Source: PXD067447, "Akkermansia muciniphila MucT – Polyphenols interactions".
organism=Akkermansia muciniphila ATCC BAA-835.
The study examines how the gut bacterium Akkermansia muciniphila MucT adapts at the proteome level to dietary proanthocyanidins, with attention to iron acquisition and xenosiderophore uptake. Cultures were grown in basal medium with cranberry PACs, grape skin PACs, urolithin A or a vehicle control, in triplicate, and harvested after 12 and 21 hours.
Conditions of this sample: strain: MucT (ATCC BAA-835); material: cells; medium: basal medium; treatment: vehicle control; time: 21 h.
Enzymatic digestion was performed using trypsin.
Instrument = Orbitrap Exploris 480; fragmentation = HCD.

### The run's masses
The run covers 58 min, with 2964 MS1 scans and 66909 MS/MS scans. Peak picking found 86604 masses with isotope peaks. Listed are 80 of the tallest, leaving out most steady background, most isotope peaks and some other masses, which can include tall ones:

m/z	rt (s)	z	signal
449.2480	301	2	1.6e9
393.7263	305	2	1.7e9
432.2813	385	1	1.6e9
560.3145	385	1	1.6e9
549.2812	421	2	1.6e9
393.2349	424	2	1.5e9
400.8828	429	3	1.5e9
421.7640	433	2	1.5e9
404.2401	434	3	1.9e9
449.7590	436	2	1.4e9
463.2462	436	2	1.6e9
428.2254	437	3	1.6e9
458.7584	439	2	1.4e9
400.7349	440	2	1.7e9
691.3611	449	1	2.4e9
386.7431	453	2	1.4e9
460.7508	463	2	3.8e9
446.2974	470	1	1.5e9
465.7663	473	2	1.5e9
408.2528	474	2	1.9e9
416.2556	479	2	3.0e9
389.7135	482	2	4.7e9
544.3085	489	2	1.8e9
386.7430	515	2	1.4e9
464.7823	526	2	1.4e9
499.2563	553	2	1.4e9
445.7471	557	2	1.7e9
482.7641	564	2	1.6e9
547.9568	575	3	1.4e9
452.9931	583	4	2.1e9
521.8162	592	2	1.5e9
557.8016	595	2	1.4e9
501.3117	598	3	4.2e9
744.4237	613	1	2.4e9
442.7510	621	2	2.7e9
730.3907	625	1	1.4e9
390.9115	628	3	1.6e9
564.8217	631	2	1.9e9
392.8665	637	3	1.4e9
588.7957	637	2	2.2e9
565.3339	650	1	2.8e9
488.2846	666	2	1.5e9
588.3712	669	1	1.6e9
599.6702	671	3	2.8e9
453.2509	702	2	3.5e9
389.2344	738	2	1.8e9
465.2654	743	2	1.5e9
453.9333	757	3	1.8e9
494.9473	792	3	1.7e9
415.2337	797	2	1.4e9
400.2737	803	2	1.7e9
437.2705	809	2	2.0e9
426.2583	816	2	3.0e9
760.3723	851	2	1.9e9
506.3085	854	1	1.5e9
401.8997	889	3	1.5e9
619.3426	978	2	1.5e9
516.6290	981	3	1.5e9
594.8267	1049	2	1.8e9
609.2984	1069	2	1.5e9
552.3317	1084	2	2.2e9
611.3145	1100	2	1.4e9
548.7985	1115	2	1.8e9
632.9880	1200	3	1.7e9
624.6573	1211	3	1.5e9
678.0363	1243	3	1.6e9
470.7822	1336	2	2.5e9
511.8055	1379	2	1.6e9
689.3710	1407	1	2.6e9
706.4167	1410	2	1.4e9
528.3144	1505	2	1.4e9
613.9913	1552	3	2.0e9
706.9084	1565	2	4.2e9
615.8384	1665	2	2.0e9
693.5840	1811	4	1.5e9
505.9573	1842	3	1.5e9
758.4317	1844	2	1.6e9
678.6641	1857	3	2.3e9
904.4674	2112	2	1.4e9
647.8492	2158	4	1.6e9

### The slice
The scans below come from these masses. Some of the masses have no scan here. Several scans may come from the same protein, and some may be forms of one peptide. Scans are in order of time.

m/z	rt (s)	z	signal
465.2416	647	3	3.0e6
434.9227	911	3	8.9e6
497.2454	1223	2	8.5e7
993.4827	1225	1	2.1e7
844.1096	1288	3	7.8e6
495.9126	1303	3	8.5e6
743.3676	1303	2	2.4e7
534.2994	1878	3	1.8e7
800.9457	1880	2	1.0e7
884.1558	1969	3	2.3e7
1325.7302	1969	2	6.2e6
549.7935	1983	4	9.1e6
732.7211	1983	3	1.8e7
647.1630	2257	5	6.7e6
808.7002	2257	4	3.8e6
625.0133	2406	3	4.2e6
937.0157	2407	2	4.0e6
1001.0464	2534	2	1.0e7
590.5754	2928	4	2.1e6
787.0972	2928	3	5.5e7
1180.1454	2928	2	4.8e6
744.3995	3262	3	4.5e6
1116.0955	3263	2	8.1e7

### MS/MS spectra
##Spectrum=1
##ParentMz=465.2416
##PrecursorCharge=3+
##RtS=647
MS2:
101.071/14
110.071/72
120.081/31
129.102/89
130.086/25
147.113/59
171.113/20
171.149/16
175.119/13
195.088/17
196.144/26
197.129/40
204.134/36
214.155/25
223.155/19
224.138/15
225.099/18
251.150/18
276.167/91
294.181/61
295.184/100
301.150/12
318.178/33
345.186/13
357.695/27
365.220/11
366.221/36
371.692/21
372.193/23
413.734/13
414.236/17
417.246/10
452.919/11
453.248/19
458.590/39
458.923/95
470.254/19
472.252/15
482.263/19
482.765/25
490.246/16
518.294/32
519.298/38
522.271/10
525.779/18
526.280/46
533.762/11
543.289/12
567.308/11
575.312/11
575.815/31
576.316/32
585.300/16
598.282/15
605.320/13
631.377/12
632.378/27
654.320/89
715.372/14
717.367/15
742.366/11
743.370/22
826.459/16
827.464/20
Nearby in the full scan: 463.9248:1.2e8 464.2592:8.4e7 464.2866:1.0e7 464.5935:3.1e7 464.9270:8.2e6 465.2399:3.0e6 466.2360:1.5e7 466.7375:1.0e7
Call: VVESPYRTEEGK (90%)
From: ATP-dependent zinc metalloprotease FtsH (ftsH, B2UMY1)
Fragment ions:
129.10  y1-H2O
130.09  y1-NH3
147.11  y1
171.15  a2
204.13  y2
490.25  y8++
533.76  y9++
598.28  y10++
Apparently also in the isolation window: QLVSHGHITVNGK (3+), giving y3 318.18, y4 417.25, y5 518.29, y6 631.38

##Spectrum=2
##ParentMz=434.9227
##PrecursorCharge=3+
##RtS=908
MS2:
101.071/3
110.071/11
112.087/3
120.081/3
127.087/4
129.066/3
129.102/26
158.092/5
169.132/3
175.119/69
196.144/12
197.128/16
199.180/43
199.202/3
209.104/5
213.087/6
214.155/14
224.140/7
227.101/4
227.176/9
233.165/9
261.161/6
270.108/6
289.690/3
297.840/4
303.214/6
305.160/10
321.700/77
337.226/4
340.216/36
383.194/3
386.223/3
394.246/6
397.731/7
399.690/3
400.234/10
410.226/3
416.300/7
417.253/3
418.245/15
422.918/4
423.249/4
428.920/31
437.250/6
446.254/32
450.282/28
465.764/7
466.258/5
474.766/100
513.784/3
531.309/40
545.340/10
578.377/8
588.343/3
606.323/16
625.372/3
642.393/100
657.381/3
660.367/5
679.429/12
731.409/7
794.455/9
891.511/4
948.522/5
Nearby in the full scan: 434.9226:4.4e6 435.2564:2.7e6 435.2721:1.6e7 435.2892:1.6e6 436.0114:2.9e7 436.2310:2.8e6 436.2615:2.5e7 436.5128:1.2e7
Call: QLLGPDTKFKR (99%)
From: ATP-dependent zinc metalloprotease FtsH (ftsH, B2UMY1)
Fragment ions:
101.07  a1
112.09  R-NH3 immonium
120.08  F immonium
158.09  y1-NH3
175.12  y1
199.18  int(LL-CO)
213.09  int(PD)
214.16  a2
224.14  b2-H2O
227.18  int(LL)
270.11  int(GPD)
289.69  y4++
303.21  y2
337.23  b3-H2O
340.22  y5++
383.19  int(LGPD)
394.25  b4-H2O
397.73  y6++
428.92  precursor-H2O+++
437.25  y7-H2O++
446.25  y7++
450.28  y3
465.76  y8-H2O++
466.26  y8-NH3++
474.77  y8++
531.31  y9++
578.38  y4
606.32  b6-H2O
679.43  y5
794.46  y6
891.51  y7
948.52  y8

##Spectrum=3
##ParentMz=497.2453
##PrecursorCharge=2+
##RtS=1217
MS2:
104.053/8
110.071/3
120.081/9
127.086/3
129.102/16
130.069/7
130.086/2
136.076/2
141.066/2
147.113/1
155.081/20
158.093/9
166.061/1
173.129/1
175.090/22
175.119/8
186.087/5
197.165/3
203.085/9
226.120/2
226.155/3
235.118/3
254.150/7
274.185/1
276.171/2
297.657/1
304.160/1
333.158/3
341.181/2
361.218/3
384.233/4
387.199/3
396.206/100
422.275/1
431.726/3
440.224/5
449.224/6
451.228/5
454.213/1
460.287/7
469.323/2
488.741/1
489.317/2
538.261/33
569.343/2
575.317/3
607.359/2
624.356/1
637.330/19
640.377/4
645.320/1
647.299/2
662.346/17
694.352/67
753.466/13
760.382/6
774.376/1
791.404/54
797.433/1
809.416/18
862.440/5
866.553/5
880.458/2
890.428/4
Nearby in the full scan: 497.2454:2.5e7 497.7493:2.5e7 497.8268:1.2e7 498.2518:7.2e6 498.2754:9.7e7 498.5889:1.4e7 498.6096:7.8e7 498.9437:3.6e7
Call: MAPGVSFER (99%)
From: ATP-dependent zinc metalloprotease FtsH (ftsH, B2UMY1)
Fragment ions:
104.05  M immonium
120.08  F immonium
127.09  int(PG-CO)
155.08  int(PG)
158.09  y1-NH3
175.09  a2
175.12  y1
203.09  b2
226.12  int(APG)
254.15  int(PGV)
304.16  y2
341.18  int(PGVS)
387.20  y7-H2O++
396.21  y7++
431.73  y8++
451.23  y3
538.26  y4
637.33  y5
694.35  y6
774.38  y7-NH3
791.40  y7
862.44  y8
Apparently also in the isolation window: KIIAFKFK (2+), giving y1 147.11, y3 422.28, y4 569.34, y5 640.38, y6 753.47, y7 866.55

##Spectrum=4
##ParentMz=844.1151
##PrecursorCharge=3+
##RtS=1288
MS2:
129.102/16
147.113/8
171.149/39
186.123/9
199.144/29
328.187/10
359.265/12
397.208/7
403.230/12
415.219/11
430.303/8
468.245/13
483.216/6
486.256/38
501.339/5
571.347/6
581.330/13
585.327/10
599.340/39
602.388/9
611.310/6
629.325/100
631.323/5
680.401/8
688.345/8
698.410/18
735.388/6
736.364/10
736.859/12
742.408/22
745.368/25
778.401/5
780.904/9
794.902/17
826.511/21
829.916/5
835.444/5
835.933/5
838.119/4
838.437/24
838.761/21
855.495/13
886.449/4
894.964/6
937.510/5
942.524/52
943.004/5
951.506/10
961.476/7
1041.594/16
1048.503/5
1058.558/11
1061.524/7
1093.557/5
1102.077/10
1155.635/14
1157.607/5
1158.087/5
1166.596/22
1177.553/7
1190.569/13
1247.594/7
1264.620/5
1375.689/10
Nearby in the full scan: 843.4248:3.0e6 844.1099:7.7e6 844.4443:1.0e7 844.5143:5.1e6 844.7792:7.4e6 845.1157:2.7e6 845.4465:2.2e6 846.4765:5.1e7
Compared with scan 1, this peptide measures about 1136.62 Da heavier. Recurring here: scan 1's y1. Shifted by that mass, divided by the ion's charge: scan 1's y8++ to 1058.56 (y19++ here), y9++ to 1102.08 (y20++ here), y10++ to 1166.60 (y21++ here).
Call: VVESPYRTEEGKNVSLIPEGAQK (99%)
From: ATP-dependent zinc metalloprotease FtsH (ftsH, B2UMY1)
Fragment ions:
129.10  y1-H2O
147.11  y1
171.15  a2
186.12  int(GK)
199.14  b2
328.19  b3
397.21  b4-H2O
403.23  y4
415.22  b4
611.31  y6-H2O
629.33  y6
688.35  b12++
736.36  b13-H2O++
736.86  b13-NH3++
742.41  y7
745.37  b13++
794.90  b14++
838.44  precursor-NH3+++
855.50  y8
886.45  b16-NH3++
894.96  b16++
942.52  y9
951.51  b17++
1041.59  y10
1058.56  y19++
1061.52  b9
1093.56  y20-NH3++
1102.08  y20++
1155.64  y11
1158.09  y21-NH3++
1166.60  y21++
1190.57  b10
1247.59  b11
1375.69  b12

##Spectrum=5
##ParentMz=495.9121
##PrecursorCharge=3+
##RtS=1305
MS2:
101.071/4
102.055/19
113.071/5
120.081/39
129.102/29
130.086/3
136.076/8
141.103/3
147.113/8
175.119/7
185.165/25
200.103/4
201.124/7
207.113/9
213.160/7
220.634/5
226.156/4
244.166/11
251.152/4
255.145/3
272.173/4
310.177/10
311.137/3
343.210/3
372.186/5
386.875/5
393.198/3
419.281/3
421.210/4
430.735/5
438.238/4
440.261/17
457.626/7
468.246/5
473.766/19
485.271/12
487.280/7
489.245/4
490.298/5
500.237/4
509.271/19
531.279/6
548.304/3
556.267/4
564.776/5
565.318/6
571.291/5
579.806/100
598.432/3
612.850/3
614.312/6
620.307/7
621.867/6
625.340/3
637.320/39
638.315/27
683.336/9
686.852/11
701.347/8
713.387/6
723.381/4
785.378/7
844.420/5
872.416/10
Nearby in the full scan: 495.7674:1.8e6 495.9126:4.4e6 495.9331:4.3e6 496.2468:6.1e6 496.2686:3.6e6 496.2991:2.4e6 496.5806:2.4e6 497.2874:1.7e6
Call: KENLESFEAQYK (99%)
From: ATP-dependent zinc metalloprotease FtsH (ftsH, B2UMY1)
Fragment ions:
101.07  Q immonium
102.06  E immonium
120.08  F immonium
129.10  y1-H2O
130.09  y1-NH3
136.08  Y immonium
147.11  y1
310.18  y2
372.19  b3
393.20  y6++
421.21  y3-NH3
438.24  y3
468.25  b4-NH3
485.27  b4
509.27  y4
614.31  b5
620.31  y5-H2O
638.32  y5
683.34  b6-H2O
701.35  b6
785.38  y6
872.42  y7

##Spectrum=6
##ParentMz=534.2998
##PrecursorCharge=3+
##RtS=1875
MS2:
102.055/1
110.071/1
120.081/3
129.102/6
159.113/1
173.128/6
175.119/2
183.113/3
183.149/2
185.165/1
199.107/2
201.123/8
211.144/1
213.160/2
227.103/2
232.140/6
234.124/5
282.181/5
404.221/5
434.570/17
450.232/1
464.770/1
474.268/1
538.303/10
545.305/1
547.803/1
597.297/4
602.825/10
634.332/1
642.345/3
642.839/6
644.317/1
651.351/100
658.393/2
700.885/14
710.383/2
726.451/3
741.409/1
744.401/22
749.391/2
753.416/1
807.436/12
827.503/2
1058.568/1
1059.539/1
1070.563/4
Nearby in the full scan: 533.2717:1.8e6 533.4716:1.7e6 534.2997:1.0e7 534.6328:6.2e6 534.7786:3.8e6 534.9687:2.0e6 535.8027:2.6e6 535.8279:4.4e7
Call: LSVPEFNRLALEGR (99%)
From: ATP-dependent zinc metalloprotease FtsH (ftsH, B2UMY1)
Fragment ions:
102.06  E immonium
120.08  F immonium
173.13  a2
175.12  y1
183.11  b2-H2O
199.11  int(PE-CO)
201.12  b2
227.10  int(PE)
232.14  y2
282.18  b3-H2O
434.57  y11+++
464.77  y8++
474.27  y4
538.30  y9++
545.31  y5
602.83  y10++
642.35  y11-H2O++
642.84  y11-NH3++
644.32  int(PEFNR)
651.35  y11++
658.39  y6
700.89  y12++
744.40  y13++
1058.57  y9-NH3
Apparently also in the isolation window: NFPLFTSSR (2+), giving y4 450.23, y5 597.30, y6 710.38, y7 807.44

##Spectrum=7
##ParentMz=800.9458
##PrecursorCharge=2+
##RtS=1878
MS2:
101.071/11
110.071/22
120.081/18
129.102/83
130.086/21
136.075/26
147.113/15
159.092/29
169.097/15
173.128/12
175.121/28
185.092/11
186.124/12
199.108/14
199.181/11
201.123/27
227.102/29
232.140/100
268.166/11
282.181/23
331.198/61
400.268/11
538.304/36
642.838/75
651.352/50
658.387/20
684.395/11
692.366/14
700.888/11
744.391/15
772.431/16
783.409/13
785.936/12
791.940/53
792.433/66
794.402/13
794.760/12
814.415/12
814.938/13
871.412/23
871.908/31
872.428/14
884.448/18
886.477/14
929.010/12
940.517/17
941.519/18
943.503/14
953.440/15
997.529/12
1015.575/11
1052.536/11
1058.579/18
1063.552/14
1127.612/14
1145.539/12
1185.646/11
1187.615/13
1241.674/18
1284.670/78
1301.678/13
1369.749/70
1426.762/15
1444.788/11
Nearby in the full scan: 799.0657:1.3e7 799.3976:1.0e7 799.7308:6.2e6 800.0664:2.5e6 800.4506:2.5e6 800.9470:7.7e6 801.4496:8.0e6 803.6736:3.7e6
Same neutral mass as scan 6, in a different charge state and at about the same time. Shared peaks include scan 6's b2, y1, y2, y6, y9++, y11++, y12++ and y13++.
Call: LSVPEFNRLALEGR (99%)
From: ATP-dependent zinc metalloprotease FtsH (ftsH, B2UMY1)
Fragment ions:
120.08  F immonium
173.13  a2
175.12  y1
199.11  int(PE-CO)
201.12  b2
227.10  int(PE)
232.14  y2
282.18  b3-H2O
538.30  y9++
642.84  y11-NH3++
651.35  y11++
658.39  y6
692.37  y12-NH3++
700.89  y12++
744.39  y13++
791.94  precursor-H2O++
792.43  precursor-NH3++
943.50  b8
1058.58  y9-NH3
1127.61  b10
1187.62  y10-NH3
1284.67  y11-NH3
1301.68  y11
1369.75  b12
1426.76  b13

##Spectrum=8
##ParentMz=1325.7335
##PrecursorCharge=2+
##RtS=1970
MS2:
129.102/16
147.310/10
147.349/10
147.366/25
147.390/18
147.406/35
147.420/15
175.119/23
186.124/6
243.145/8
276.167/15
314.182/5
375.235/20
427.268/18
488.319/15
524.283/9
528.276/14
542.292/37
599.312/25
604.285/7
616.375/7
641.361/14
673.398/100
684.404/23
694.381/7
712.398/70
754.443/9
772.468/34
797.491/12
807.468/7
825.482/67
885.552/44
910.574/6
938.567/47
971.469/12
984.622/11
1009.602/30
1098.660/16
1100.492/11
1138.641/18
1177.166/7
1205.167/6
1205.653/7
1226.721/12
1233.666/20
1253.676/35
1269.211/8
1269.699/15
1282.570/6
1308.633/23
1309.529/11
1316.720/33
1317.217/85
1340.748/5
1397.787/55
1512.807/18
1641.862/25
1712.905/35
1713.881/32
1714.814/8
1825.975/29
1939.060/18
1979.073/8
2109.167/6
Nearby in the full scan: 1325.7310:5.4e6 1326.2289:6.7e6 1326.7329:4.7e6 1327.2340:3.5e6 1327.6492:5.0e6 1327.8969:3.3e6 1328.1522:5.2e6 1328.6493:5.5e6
Call: IAGGKDGIILAEDGNQNVLVGQIVTR (99%)
From: ATP-dependent zinc metalloprotease FtsH (ftsH, B2UMY1)
Fragment ions:
175.12  y1
186.12  int(GK)
243.15  int(GGK)
276.17  y2
314.18  int(AGGK)
375.24  y3
427.27  b5
488.32  y4
524.28  b6-H2O
542.29  b6
599.31  b7
616.38  y5
673.40  y6
684.40  a8
694.38  b8-H2O
712.40  b8
772.47  y7
797.49  a9
807.47  b9-H2O
825.48  b9
885.55  y8
910.57  a10
938.57  b10
984.62  y9
1009.60  b11
1098.66  y10
1138.64  b12
1205.17  y23++
1226.72  y11
1233.67  y24++
1253.68  b13
1316.72  precursor-H2O++
1317.22  precursor-NH3++
1397.79  y13
1512.81  y14
1641.86  y15
1712.91  y16
1825.98  y17
1939.06  y18
2109.17  y20

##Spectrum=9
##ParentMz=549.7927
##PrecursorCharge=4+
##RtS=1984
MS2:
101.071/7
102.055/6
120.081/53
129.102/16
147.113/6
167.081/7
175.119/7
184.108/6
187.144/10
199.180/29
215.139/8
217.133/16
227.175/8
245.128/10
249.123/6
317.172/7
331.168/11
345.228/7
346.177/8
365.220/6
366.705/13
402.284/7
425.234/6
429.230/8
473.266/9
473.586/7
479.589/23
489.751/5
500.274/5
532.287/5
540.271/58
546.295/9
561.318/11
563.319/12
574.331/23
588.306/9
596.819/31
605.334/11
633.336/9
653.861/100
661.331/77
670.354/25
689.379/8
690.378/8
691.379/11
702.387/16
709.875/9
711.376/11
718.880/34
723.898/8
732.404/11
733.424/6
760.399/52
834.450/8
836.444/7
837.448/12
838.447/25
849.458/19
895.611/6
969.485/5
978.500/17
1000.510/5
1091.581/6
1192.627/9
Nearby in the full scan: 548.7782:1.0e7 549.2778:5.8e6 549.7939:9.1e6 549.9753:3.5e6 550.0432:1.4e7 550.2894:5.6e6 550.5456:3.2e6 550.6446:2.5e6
Call: FERVEVPFTLEFQGDRVK (99%)
From: ATP-dependent zinc metalloprotease FtsH (ftsH, B2UMY1)
Fragment ions:
101.07  Q immonium
102.06  E immonium
120.08  F immonium
129.10  y1-H2O
147.11  y1
187.14  int(TL-CO)
215.14  int(TL)
217.13  int(PF-CO)
245.13  int(PF)
249.12  a2
331.17  b5++
346.18  int(PFT)
402.28  y3
425.23  y7++
429.23  b7++
479.59  y12+++
489.75  y8++
532.29  b4
546.30  y9++
574.33  y5
588.31  y10-NH3++
596.82  y10++
633.34  a5
661.33  b5
670.35  y11++
702.39  y6
709.88  y12-H2O++
718.88  y12++
732.40  a6
760.40  b6
849.46  y7
978.50  y8
1091.58  y9
1192.63  y10

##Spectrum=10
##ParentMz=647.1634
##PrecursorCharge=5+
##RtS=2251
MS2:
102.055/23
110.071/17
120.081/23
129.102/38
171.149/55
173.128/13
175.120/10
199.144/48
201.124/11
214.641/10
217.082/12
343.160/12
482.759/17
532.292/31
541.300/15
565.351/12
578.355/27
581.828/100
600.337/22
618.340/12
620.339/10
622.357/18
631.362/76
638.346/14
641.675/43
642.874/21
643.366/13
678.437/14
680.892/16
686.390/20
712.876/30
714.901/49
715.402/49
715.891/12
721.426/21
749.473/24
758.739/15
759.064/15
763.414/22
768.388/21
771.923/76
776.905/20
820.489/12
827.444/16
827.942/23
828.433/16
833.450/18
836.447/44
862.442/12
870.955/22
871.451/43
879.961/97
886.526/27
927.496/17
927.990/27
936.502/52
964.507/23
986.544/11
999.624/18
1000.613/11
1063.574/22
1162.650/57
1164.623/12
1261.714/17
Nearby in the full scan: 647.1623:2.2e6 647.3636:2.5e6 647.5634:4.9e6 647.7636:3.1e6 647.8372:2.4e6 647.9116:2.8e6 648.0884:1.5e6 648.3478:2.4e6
Call: VVLNDPKAPVEVVLSENGSEGVIHALVYRK (98%)
From: ATP-dependent zinc metalloprotease FtsH (ftsH, B2UMY1)
Fragment ions:
102.06  E immonium
110.07  H immonium
129.10  y1-H2O
171.15  a2
173.13  int(LS-CO)
199.14  b2
201.12  int(LS)
217.08  int(SE)
343.16  int(LND)
541.30  b5
565.35  y4
578.36  y10++
581.83  b11++
620.34  b6-H2O
622.36  b12-H2O++
631.36  b12++
638.35  b6
642.87  y11++
678.44  y5
680.89  b13++
686.39  y12++
714.90  y13++
715.40  y13++ M+1
749.47  y6
763.41  y14-NH3++
771.92  y14++
827.44  y15-H2O++
827.94  y15-NH3++
828.43  b24+++
836.45  y15++
870.96  y16-H2O++
871.45  y16-NH3++
879.96  y16++
886.53  y7
927.50  y17-H2O++
927.99  y17-NH3++
936.50  y17++
999.62  y8
1162.65  b11
1164.62  b23-H2O++
1261.71  b12

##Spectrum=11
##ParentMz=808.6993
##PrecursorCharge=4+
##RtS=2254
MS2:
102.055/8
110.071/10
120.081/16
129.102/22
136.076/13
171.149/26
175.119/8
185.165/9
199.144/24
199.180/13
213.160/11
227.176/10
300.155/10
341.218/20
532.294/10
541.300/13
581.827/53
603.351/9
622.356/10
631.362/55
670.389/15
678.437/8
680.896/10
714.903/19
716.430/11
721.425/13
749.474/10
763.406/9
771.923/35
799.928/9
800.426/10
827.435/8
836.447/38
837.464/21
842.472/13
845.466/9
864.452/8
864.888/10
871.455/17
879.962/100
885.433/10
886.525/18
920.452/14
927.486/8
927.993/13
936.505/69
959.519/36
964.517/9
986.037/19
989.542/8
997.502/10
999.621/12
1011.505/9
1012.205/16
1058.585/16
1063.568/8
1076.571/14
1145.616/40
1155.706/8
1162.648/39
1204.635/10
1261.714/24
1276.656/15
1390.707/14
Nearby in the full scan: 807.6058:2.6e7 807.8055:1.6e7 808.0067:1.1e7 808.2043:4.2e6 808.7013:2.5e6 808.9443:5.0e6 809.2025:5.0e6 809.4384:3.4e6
Same neutral mass as scan 10, at another charge and at about the same time. Recurring here: scan 10's y6, y7, y8, y13++, y14++, y15++, y16++ and y17++.
Call: VVLNDPKAPVEVVLSENGSEGVIHALVYRK (90%)
From: ATP-dependent zinc metalloprotease FtsH (ftsH, B2UMY1)
Fragment ions:
102.06  E immonium
110.07  H immonium
129.10  y1-H2O
136.08  Y immonium
171.15  a2
185.17  int(VL-CO)
199.14  b2
213.16  int(VL)
541.30  b5
581.83  b11++
622.36  b12-H2O++
631.36  b12++
678.44  y5
680.90  b13++
714.90  y13++
749.47  y6
763.41  y14-NH3++
771.92  y14++
827.44  y15-H2O++
836.45  y15++
871.46  y16-NH3++
879.96  y16++
886.53  y7
927.99  y17-NH3++
936.51  y17++
986.04  y18++
999.62  y8
1145.62  b11-NH3
1155.71  y10
1162.65  b11
1261.71  b12
Apparently also in the isolation window: LLNMSVNEIELSVR (2+), giving y1 175.12, b2 227.18, b3 341.22, y5 603.35, y6 716.43, y8 959.52, y9 1058.59, y11 1276.66, y12 1390.71

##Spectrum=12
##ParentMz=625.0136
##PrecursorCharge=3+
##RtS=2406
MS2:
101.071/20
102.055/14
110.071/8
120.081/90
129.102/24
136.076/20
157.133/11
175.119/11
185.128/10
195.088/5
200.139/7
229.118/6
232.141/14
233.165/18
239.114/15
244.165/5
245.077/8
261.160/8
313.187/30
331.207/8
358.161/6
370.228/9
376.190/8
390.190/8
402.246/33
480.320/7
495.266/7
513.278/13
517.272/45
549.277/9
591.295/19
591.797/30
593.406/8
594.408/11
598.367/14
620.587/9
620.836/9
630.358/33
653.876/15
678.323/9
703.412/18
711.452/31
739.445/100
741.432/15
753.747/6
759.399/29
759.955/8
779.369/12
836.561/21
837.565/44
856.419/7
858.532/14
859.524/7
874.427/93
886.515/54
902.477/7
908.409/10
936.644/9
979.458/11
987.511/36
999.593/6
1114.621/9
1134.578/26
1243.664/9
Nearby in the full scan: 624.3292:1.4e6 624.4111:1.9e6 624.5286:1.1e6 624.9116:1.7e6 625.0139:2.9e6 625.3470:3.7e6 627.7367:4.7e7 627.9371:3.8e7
Call: RTAPSLIFIDEIDAVGR (99%)
From: ATP-dependent zinc metalloprotease FtsH (ftsH, B2UMY1)
Fragment ions:
102.06  E immonium
120.08  F immonium
175.12  y1
229.12  int(ID)
232.14  y2
233.17  int(IF-CO)
245.08  int(DE)
261.16  int(IF)
331.21  y3
358.16  int(IDE)
370.23  b7++
402.25  y4
495.27  b5-H2O
513.28  b5
517.27  y5
630.36  y6
711.45  a7
739.45  b7
759.40  y7
856.42  y8-H2O
874.43  y8
886.52  b8
987.51  y9
999.59  b9
1114.62  b10
1134.58  y10
1243.66  b11

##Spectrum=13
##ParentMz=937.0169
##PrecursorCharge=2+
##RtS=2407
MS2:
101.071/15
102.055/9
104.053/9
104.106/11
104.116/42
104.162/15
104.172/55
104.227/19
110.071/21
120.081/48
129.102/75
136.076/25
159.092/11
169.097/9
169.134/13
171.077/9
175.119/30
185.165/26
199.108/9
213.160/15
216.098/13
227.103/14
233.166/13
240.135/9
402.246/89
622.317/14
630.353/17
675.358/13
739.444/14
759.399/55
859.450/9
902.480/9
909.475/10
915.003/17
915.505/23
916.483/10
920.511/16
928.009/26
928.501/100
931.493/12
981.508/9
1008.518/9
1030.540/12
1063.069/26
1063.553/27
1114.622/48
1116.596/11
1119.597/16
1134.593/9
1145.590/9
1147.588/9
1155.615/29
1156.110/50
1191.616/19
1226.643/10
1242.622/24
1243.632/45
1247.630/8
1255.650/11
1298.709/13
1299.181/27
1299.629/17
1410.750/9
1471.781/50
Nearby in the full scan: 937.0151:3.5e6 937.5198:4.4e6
The same neutral mass as scan 12, at another charge and at about the same time. Shared peaks include that scan's b7, b10, y1, y4, y6, y7 and y10.
Call: RTAPSLIFIDEIDAVGR (90%)
From: ATP-dependent zinc metalloprotease FtsH (ftsH, B2UMY1)
Fragment ions:
102.06  E immonium
120.08  F immonium
175.12  y1
402.25  y4
630.35  y6
739.44  b7
759.40  y7
928.01  precursor-H2O++
928.50  precursor-NH3++
1114.62  b10
1134.59  y10
1226.64  b11-NH3
1471.78  b13
Apparently also in the isolation window: IVSQAPEDRPILFVPDQNLGAWVSR (3+), giving b2 213.16, y6 675.36, y8 902.48, y9 1030.54, y11 1242.62

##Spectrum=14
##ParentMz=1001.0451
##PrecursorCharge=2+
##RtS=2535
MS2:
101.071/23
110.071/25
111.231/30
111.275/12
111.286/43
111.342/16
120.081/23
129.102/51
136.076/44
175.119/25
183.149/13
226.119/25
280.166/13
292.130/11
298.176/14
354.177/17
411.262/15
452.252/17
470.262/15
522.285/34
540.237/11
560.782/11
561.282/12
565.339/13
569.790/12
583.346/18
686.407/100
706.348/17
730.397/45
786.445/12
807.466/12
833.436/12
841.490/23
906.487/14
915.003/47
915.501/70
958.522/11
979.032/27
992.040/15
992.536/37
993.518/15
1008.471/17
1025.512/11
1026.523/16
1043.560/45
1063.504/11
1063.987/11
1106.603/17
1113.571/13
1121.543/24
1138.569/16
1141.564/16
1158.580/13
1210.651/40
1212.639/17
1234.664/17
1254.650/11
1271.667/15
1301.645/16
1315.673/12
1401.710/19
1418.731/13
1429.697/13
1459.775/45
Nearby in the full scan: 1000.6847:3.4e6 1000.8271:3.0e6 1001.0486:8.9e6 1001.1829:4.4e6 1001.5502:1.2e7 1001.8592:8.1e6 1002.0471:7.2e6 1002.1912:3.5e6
Call: TAPSLIFIDEIDAVGRQR (90%)
From: ATP-dependent zinc metalloprotease FtsH (ftsH, B2UMY1)
Fragment ions:
101.07  Q immonium
120.08  F immonium
175.12  y1
280.17  int(PSL-H2O)
298.18  int(PSL)
411.26  int(PSLI)
452.25  b5-H2O
470.26  b5
522.29  y9++
565.34  b6-H2O
583.35  b6
686.41  y6
906.49  y16-NH3++
915.00  y16++
915.50  y16++ M+1
958.52  b9
992.04  precursor-H2O++
992.54  precursor-NH3++
1026.52  y9-NH3
1043.56  y9
1141.56  y10-NH3
1158.58  y10
1254.65  y11-NH3
1271.67  y11
1315.67  b12
1401.71  y12-NH3
1418.73  y12
Apparently also in the isolation window: QAATLVHCSNLYQIPQQADLAEFIVTK (3+), giving y7 807.47, y10 1106.60, b11 1138.57, y11 1234.66, b13 1429.70, y13 1459.78

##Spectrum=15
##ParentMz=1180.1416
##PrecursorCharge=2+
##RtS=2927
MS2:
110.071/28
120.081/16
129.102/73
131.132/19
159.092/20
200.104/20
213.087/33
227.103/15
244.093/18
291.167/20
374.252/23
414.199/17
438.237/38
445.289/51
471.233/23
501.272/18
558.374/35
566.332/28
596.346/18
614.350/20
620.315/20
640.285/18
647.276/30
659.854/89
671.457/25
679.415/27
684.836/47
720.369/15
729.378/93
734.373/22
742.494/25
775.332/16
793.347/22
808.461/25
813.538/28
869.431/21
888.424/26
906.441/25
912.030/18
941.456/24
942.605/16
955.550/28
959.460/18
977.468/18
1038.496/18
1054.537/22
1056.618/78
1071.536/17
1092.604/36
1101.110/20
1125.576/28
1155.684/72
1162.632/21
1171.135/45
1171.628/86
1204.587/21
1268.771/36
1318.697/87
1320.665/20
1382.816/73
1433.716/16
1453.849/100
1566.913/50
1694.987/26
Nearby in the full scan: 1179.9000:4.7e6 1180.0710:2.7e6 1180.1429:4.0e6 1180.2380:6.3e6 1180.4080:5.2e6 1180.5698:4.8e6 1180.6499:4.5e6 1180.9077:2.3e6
Call: GTSGFSGAQLANLVNEAALLAARK (99%)
From: ATP-dependent zinc metalloprotease FtsH (ftsH, B2UMY1)
Fragment ions:
120.08  F immonium
129.10  y1-H2O
200.10  int(AQ)
244.09  int(NE)
374.25  y3
414.20  int(VNEA)
445.29  y4
558.37  y5
647.28  b8-H2O
671.46  y6
742.49  y7
775.33  b9-H2O
793.35  b9
813.54  y8
888.42  b10-H2O
906.44  b10
912.03  y18++
955.55  y19++
959.46  b11-H2O
977.47  b11
1056.62  y10
1092.60  y22-NH3++
1101.11  y22++
1155.68  y11
1171.14  precursor-H2O++
1171.63  precursor-NH3++
1204.59  b13
1268.77  y12
1382.82  y13
1453.85  y14
1694.99  y16

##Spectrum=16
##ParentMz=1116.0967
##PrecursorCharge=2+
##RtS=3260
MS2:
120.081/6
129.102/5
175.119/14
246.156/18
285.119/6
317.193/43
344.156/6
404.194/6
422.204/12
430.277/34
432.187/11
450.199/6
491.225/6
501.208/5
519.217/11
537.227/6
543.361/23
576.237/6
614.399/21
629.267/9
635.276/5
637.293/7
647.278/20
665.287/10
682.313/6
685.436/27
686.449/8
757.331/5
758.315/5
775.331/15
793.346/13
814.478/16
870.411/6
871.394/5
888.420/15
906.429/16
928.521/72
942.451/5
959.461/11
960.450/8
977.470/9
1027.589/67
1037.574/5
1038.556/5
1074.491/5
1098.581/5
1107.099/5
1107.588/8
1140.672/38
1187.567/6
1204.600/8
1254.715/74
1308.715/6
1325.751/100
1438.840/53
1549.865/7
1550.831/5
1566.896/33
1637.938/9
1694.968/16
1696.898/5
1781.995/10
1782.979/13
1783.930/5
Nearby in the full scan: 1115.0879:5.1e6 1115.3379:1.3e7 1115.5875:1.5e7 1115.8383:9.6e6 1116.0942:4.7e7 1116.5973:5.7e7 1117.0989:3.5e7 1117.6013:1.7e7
Compared with scan 15, this peptide measures about 128.09 Da lighter. Shared peaks include scan 15's b9, b10, b11 and b13. Shifted by that mass: scan 15's y3 to 246.16 (y2 here), y4 to 317.19 (y3 here), y5 to 430.28 (y4 here), y6 to 543.36 (y5 here), y7 to 614.40 (y6 here).
Call: GTSGFSGAQLANLVNEAALLAAR (99%)
From: ATP-dependent zinc metalloprotease FtsH (ftsH, B2UMY1)
Fragment ions:
120.08  F immonium
175.12  y1
246.16  y2
285.12  b4-H2O
317.19  y3
344.16  int(SGAQ)
422.20  a5
430.28  y4
432.19  b5-H2O
450.20  b5
519.22  b6-H2O
537.23  b6
543.36  y5
576.24  b7-H2O
614.40  y6
637.29  a8
647.28  b8-H2O
665.29  b8
685.44  y7
775.33  b9-H2O
793.35  b9
814.48  y8
888.42  b10-H2O
906.43  b10
928.52  y9
959.46  b11-H2O
960.45  b11-NH3
977.47  b11
1027.59  y10
1074.49  b12-NH3
1107.59  precursor-NH3++
1140.67  y11
1187.57  b13-NH3
1204.60  b13
1254.72  y12
1308.72  y13-NH3
1325.75  y13
1438.84  y14
1549.87  y15-NH3
1566.90  y15
1637.94  y16
1694.97  y17
1782.00  y18

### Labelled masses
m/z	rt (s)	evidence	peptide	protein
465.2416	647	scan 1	VVESPYRTEEGK	ftsH
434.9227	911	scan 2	QLLGPDTKFKR	ftsH
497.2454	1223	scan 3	MAPGVSFER	ftsH
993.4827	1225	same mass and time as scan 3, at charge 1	MAPGVSFER	ftsH
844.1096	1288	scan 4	VVESPYRTEEGKNVSLIPEGAQK	ftsH
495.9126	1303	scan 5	KENLESFEAQYK	ftsH
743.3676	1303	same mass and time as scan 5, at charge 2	KENLESFEAQYK	ftsH
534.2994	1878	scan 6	LSVPEFNRLALEGR	ftsH
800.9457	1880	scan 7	LSVPEFNRLALEGR	ftsH
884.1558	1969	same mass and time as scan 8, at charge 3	IAGGKDGIILAEDGNQNVLVGQIVTR	ftsH
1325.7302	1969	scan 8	IAGGKDGIILAEDGNQNVLVGQIVTR	ftsH
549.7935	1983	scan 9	FERVEVPFTLEFQGDRVK	ftsH
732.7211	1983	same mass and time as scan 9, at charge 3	FERVEVPFTLEFQGDRVK	ftsH
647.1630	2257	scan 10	VVLNDPKAPVEVVLSENGSEGVIHALVYRK	ftsH
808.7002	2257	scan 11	VVLNDPKAPVEVVLSENGSEGVIHALVYRK	ftsH
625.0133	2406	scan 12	RTAPSLIFIDEIDAVGR	ftsH
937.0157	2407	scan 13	RTAPSLIFIDEIDAVGR	ftsH
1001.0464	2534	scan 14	TAPSLIFIDEIDAVGRQR	ftsH
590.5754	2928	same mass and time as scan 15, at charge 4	GTSGFSGAQLANLVNEAALLAARK	ftsH
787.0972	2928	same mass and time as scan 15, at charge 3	GTSGFSGAQLANLVNEAALLAARK	ftsH
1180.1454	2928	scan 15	GTSGFSGAQLANLVNEAALLAARK	ftsH
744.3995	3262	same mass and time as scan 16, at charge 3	GTSGFSGAQLANLVNEAALLAAR	ftsH
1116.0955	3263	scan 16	GTSGFSGAQLANLVNEAALLAAR	ftsH

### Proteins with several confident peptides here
- Scans 1, 2, 3, 4, 5, 6, 7, 8, 9, 10, 11, 12, 13, 14, 15 and 16: 13 peptides of ATP-dependent zinc metalloprotease FtsH (ftsH, B2UMY1). These scans cover residues 51-62, 66-95, 130-192, 208-236, 383-401, 481-489 and 493-516 of its 812 residues.